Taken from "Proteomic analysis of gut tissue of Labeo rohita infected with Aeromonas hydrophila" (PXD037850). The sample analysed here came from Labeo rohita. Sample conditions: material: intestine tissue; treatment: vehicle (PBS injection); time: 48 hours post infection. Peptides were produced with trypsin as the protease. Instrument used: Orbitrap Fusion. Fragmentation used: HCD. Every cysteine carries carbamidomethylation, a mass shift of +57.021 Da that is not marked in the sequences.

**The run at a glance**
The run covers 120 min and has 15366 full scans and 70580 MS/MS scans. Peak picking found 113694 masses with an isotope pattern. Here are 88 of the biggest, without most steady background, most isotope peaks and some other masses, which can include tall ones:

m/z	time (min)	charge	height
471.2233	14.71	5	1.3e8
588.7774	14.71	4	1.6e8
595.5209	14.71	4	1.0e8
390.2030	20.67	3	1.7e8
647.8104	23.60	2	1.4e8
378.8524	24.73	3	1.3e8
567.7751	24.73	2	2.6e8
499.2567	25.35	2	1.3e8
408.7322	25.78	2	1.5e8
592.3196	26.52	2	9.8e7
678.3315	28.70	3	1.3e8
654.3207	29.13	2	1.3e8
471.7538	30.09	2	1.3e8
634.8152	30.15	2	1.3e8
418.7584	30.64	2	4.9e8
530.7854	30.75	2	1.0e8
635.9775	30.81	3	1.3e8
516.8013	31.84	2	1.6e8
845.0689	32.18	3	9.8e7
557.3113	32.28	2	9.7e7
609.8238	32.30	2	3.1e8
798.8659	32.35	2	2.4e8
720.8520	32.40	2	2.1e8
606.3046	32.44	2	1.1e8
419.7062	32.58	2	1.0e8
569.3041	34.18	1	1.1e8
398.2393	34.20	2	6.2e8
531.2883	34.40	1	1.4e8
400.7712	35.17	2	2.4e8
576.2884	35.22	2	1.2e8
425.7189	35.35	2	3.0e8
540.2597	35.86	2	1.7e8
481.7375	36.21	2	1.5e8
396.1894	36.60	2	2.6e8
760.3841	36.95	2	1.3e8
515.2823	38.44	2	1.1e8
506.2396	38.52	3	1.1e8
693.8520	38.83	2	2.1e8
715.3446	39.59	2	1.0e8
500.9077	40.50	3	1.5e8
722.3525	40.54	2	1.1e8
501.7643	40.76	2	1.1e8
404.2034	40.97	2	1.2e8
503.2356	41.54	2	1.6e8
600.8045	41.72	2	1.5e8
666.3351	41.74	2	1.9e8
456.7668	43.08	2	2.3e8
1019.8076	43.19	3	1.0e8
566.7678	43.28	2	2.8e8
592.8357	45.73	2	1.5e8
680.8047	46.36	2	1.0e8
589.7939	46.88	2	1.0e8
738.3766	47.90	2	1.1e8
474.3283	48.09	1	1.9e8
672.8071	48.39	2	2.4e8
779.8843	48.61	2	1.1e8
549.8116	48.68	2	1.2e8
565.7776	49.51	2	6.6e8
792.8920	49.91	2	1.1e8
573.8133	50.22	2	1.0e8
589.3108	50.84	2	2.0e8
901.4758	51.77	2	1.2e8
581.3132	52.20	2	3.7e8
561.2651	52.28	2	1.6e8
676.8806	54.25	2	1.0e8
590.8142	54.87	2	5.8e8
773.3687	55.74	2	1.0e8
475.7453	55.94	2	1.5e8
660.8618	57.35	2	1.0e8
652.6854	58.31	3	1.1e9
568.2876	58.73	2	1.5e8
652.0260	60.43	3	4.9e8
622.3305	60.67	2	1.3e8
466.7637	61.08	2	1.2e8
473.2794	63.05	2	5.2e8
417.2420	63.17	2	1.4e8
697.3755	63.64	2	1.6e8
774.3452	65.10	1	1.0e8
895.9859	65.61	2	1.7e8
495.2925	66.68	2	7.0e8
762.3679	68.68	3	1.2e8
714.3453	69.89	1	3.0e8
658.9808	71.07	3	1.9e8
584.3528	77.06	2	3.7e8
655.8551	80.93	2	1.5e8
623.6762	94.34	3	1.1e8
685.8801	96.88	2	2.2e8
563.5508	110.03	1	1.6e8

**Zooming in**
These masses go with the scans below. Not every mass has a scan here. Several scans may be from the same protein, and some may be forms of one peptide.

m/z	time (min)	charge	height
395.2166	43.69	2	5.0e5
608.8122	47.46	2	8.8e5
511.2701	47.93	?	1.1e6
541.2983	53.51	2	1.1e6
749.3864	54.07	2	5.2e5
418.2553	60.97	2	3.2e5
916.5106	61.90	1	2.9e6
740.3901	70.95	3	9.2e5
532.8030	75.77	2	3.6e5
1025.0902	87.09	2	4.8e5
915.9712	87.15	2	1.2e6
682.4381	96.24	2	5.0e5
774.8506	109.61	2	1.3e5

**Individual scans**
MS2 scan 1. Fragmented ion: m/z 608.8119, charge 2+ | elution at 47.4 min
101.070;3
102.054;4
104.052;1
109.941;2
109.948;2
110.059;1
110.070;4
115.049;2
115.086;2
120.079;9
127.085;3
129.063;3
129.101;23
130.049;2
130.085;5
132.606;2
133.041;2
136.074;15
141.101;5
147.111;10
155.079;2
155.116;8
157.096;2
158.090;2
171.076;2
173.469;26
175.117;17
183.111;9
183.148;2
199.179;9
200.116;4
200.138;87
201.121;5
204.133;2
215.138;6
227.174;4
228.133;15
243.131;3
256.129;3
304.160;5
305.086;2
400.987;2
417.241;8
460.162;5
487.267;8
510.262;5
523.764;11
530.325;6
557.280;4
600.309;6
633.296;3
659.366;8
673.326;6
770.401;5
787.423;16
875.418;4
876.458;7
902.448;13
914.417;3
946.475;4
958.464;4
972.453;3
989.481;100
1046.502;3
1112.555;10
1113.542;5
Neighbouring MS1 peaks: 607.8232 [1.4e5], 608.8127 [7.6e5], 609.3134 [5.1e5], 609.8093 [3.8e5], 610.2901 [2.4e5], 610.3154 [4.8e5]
Fragment annotation:
y1+ 175.117
y2+ 304.160
y3+ 417.241
y4+ 530.325
y5+ 659.366
y6+ 787.423
y7+ 902.448
y8+ 989.481
b2+ 228.133
y1-NH3+ 158.090
y6-NH3+ 770.401
y8-NH3+ 972.453
a2+ 200.138
int IS-H2O 183.111
int II-CO 199.179
int IS 201.121
int EI-CO 215.138
int II 227.174
int EI 243.131
int SDQE 460.162
Imm-Q 101.070
Imm-E 102.054
Sequence: NISDQEIIER [0.99]
Protein: Peroxisomal bifunctional enzyme (H4Q32_008116, A0ABQ8MCD5)

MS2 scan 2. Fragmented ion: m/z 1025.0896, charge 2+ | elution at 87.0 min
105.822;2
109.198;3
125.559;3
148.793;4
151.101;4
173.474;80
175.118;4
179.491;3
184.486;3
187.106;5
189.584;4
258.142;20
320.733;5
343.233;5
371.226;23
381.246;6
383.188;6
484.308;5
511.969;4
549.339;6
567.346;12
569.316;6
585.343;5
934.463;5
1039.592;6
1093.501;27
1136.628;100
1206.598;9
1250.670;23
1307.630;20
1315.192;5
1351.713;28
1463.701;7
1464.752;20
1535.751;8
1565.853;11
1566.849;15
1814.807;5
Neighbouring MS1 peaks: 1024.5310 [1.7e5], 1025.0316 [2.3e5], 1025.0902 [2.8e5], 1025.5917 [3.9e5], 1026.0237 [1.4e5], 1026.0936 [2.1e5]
Fragment annotation:
y1+ 175.118
y10+ 1039.592
y11+ 1136.628
y12+ 1250.670
y13+ 1351.713
y15+ 1565.853
b2+ 187.106
b3+ 258.142
b4+ 371.226
b5+ 484.308
b6-H2O+ 567.346
a4+ 343.233
y15+ isotope 1566.849
Sequence: SVALITLTNPPVNALSSPVR [0.90]
Protein: Peroxisomal bifunctional enzyme (H4Q32_008116, A0ABQ8MCD5)

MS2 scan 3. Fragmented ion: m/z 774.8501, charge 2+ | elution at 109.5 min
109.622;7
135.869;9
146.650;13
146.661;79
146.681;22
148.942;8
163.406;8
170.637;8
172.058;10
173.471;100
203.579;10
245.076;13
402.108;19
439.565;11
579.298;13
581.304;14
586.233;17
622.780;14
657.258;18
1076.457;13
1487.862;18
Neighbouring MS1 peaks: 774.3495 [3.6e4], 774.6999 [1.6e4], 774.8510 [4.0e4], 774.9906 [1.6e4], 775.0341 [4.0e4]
Fragment annotation: no assignments
Sequence: no peptide assigned

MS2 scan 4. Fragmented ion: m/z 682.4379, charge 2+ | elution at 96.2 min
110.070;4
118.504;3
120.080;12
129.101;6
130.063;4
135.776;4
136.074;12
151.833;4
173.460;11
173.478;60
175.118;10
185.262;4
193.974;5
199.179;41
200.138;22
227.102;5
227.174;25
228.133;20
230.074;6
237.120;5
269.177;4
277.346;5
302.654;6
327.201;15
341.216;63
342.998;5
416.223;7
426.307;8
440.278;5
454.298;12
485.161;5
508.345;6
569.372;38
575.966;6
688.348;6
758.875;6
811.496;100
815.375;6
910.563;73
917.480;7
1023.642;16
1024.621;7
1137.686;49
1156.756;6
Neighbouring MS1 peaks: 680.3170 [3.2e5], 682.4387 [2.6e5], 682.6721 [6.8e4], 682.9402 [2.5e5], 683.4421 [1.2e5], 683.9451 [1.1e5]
Fragment annotation:
y1+ 175.118
y5+ 569.372
y7+ 811.496
y8+ 910.563
y9+ 1023.642
y10+ 1137.686
b2+ 227.174
b3+ 341.216
b4+ 454.298
a2+ 199.179
int IN-CO 200.138
int IN 228.133
int NLV 327.201
Sequence: LINLVELPALIR [0.99]
Protein: GTPase IMAP family member 8-like protein (ROHU_008310, A0A498MGH5)

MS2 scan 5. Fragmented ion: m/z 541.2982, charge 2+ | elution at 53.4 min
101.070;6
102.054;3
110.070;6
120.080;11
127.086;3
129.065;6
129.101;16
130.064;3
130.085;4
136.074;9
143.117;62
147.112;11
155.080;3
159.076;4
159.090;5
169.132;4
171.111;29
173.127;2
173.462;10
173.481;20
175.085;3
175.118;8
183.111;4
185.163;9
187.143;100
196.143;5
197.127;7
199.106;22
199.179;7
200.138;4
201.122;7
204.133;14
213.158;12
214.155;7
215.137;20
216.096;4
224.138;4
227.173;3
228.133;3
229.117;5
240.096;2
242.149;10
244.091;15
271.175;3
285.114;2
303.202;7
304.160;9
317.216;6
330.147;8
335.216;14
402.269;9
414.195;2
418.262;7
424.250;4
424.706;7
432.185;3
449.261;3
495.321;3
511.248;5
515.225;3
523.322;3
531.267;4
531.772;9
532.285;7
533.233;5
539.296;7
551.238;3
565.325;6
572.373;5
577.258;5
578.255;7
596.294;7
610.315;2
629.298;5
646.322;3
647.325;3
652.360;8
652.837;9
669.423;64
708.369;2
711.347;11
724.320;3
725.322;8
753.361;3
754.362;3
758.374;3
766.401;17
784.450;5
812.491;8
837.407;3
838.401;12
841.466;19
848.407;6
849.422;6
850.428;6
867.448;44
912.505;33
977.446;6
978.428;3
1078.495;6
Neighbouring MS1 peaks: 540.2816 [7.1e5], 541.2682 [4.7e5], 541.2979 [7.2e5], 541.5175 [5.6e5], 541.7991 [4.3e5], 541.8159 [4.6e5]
Fragment annotation:
y1+ 147.112
y2+ 204.133
y3+ 317.216
y4+ 418.262
y5+ 565.325
y6+ 652.360
y7+ 766.401
y8+ 867.448
b2+ 215.137
y1-H2O+ 129.101
y1-NH3+ 130.085
y8-NH3+ 850.428
b2-H2O+ 197.127
a2+ 187.143
parent-H2O++ 532.285
Imm-F 120.080
Sequence: TLTNSFTIGK [0.99]
Protein: Fatty acid-binding protein 10-A, liver basic (H4Q32_017136, A0ABQ8LW35)
Looks chimeric with: GLAGDPGIVGVK (2+), giving b2+ 171.111, b3+ 242.149, y3+ 303.202, y4+ 402.269, b5+ 414.195, b6+ 511.248, y6+ 572.373, y7+ 669.423, y8+ 784.450, y9+ 841.466, y10+ 912.505

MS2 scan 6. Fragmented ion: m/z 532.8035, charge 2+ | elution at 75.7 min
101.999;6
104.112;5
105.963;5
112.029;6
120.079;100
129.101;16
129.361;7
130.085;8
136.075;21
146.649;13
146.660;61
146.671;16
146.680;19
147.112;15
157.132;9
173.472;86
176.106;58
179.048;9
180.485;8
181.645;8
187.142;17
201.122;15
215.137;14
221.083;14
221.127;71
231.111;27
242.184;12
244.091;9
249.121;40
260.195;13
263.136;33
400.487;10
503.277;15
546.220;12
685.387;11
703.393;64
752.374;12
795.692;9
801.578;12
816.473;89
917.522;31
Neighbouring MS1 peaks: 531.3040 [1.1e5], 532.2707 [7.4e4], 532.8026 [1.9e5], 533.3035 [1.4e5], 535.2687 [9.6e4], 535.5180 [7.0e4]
Fragment annotation:
y1+ 147.112
y2+ 260.195
y4+ 503.277
y6+ 703.393
y7+ 816.473
y8+ 917.522
b2+ 249.121
y1-H2O+ 129.101
y1-NH3+ 130.085
y2-H2O+ 242.184
y6-H2O+ 685.387
b2-H2O+ 231.111
a2+ 221.127
int TL-CO 187.142
int LS 201.122
int TL 215.137
int QD 244.091
Imm-F 120.079
Sequence: FTLSLQDLK [0.99]
Protein: Peroxisomal bifunctional enzyme (H4Q32_008116, A0ABQ8MCD5)

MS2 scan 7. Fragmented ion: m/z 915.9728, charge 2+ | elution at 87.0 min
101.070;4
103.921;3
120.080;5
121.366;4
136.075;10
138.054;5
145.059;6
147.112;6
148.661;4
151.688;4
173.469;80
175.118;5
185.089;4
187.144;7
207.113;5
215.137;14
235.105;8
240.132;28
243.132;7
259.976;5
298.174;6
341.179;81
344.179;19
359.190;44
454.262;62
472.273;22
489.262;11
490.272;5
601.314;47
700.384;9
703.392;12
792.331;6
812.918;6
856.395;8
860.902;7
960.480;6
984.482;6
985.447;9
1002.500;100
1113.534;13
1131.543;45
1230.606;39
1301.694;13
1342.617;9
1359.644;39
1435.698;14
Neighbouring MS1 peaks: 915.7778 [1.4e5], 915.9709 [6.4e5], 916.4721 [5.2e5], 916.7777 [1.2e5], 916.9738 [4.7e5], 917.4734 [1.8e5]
Fragment annotation:
y1+ 147.112
y9+ 1230.606
y10+ 1359.644
b3+ 359.190
b4+ 472.273
b5+ 601.314
y10-NH3+ 1342.617
b3-H2O+ 341.179
b4-H2O+ 454.262
int EI-CO 215.137
int EI 243.132
int TEI 344.179
Imm-Q 101.070
Imm-Y 136.075
Sequence: KTEIERHYEQLEQK [0.70] or KTEIEHRYEQLEQK [0.05]
These differ by one swap of neighbours.
Protein: a variant or close relative of GTPase IMAP family member 8-like protein (ROHU_008310, A0A498MGH5), if the peptide is right

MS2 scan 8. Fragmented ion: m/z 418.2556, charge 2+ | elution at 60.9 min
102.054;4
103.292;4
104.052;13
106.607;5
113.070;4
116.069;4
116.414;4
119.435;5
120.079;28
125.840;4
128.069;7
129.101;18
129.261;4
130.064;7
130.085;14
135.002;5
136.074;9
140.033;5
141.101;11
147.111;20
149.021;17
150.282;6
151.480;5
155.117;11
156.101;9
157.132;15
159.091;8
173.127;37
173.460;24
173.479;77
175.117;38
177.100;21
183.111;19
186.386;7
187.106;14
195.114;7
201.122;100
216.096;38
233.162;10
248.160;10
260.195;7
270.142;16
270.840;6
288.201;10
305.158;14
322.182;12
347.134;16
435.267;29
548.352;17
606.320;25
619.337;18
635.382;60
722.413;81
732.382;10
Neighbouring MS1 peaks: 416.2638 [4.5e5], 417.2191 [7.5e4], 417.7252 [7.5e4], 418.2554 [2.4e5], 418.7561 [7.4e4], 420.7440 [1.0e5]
Fragment annotation:
y1+ 175.117
y2+ 322.182
y3+ 435.267
y4+ 548.352
y5+ 635.382
y6+ 722.413
b2+ 201.122
y2-NH3+ 305.158
b2-H2O+ 183.111
b3-H2O+ 270.142
a2+ 173.127
Imm-F 120.079
Sequence: LSSILFR [0.99]
Protein: Diaphanous-like protein (ROHU_010575, A0A498LXJ5)

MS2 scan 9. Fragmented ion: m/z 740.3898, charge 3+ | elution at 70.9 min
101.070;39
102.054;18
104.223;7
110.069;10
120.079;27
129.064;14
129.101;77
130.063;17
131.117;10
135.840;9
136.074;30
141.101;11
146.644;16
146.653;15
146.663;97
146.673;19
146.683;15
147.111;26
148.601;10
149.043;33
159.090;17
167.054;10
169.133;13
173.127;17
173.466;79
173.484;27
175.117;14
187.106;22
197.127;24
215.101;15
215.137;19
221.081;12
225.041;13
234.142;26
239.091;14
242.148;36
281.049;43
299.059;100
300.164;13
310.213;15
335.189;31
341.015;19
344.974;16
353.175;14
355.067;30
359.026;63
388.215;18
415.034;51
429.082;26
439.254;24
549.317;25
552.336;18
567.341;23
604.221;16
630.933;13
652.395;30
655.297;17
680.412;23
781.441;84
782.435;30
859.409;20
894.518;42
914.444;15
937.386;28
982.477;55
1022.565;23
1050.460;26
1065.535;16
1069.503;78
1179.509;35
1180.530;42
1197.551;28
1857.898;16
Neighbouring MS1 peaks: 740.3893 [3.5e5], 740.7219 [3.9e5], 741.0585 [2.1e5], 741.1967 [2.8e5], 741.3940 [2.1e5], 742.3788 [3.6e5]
Fragment annotation:
y1+ 147.111
y2+ 234.142
y3+ 335.189
y5+ 549.317
y9+ 982.477
y10+ 1069.503
y11+ 1197.551
b2+ 215.101
b6+ 652.395
b7+ 781.441
b8+ 894.518
b9+ 1022.565
y1-H2O+ 129.101
y3-H2O++ 159.090
y11-NH3+ 1180.530
b8-NH3++ 439.254
a2+ 187.106
int PVIEI 552.336
Imm-Q 101.070
Imm-E 102.054
Imm-F 120.079
Sequence: DVKPVIEIQQSGNDFTITSK [0.99]
Protein: Fatty acid-binding protein 10-A, liver basic (H4Q32_017136, A0ABQ8LW35)

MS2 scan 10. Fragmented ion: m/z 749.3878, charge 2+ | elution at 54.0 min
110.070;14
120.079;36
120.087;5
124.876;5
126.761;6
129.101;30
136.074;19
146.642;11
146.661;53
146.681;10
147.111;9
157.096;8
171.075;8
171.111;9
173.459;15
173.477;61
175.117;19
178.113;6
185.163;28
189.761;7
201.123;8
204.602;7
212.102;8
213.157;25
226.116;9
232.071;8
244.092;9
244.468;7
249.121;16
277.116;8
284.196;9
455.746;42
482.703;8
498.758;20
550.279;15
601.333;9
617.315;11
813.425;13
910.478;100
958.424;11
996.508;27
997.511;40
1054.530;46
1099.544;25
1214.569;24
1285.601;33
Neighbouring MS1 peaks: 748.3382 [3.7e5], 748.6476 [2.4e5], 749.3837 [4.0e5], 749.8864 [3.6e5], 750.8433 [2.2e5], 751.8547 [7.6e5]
Fragment annotation:
y1+ 175.117
y4+ 617.315
y6+ 813.425
y7+ 910.478
y7++ 455.746
y8+ 997.511
y9+ 1054.530
y10+ 1214.569
y11+ 1285.601
b2+ 213.157
b3+ 284.196
a2+ 185.163
int VA 171.111
int AC 232.071
Sequence: LVACGSPPVQQWR [0.99]
Protein: Peroxisomal bifunctional enzyme (H4Q32_008116, A0ABQ8MCD5)

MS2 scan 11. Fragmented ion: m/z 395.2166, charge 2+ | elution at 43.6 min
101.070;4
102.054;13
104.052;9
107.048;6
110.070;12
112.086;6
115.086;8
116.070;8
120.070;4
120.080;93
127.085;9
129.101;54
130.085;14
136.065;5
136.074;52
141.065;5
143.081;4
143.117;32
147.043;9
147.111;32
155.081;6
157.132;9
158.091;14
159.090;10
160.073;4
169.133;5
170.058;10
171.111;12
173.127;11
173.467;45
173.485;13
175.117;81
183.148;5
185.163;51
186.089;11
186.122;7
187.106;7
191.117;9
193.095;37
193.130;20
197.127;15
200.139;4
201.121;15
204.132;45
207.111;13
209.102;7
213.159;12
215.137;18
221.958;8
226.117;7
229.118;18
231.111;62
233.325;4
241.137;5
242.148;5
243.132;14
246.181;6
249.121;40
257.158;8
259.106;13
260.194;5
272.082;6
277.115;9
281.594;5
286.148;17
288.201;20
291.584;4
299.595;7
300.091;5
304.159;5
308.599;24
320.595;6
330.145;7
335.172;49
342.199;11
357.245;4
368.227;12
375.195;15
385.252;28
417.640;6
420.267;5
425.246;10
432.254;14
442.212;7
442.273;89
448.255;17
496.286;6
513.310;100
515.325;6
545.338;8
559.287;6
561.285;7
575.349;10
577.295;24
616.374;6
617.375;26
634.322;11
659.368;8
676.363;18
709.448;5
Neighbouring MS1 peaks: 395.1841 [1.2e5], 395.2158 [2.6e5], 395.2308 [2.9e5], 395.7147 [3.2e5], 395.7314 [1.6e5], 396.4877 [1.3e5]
Fragment annotation:
y1+ 175.117
y2+ 288.201
y3+ 385.252
y4+ 442.273
y5+ 513.310
y5++ 257.158
b2+ 277.115
y1-NH3+ 158.091
y3-NH3+ 368.227
y4-NH3+ 425.246
y5-NH3+ 496.286
b2-H2O+ 259.106
b3-H2O+ 330.145
a1+ 102.054
a2+ 249.121
int AGP 226.117
Imm-R-NH3 112.086
Imm-F 120.080
Sequence: EFAGPLR [0.75]
Protein: Peroxisomal bifunctional enzyme (H4Q32_008116, A0ABQ8MCD5), if the peptide is right
Looks chimeric with: IVEIMGK (2+), giving y1+ 147.111, y2+ 204.132, b2+ 213.159, y3+ 335.172, b3+ 342.199, y4+ 448.255, y5+ 577.295, y6+ 676.363

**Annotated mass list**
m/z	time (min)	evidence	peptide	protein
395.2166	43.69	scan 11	EFAGPLR (uncertain)	Peroxisomal bifunctional enzyme (A0ABQ8MCD5), if the peptide is right
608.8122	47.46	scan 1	NISDQEIIER	Peroxisomal bifunctional enzyme (A0ABQ8MCD5)
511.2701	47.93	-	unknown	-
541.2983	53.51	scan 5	TLTNSFTIGK	Fatty acid-binding protein 10-A, liver basic (A0ABQ8LW35)
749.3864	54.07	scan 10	LVACGSPPVQQWR	Peroxisomal bifunctional enzyme (A0ABQ8MCD5)
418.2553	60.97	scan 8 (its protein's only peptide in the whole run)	LSSILFR	Diaphanous-like protein (A0A498LXJ5) (rests on one peptide)
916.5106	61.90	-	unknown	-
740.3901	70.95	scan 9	DVKPVIEIQQSGNDFTITSK	Fatty acid-binding protein 10-A, liver basic (A0ABQ8LW35)
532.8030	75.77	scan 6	FTLSLQDLK	Peroxisomal bifunctional enzyme (A0ABQ8MCD5)
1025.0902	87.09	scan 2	SVALITLTNPPVNALSSPVR	Peroxisomal bifunctional enzyme (A0ABQ8MCD5)
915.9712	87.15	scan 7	KTEIERHYEQLEQK (uncertain)	a variant or close relative of GTPase IMAP family member 8-like protein (A0A498MGH5), if the peptide is right
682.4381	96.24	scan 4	LINLVELPALIR	GTPase IMAP family member 8-like protein (A0A498MGH5)
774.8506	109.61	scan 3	unknown	-

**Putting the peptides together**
- Scans 1, 2, 6 and 10: 4 peptides of Peroxisomal bifunctional enzyme (H4Q32_008116, A0ABQ8MCD5). These scans cover residues 10-29, 361-369, 609-618 and 697-709 of its 719 residues. Scan 11 may belong here too.
- Scans 5 and 9: 2 peptides of Fatty acid-binding protein 10-A, liver basic (H4Q32_017136, A0ABQ8LW35). These scans cover residues 34-53 and 58-67 of its 132 residues.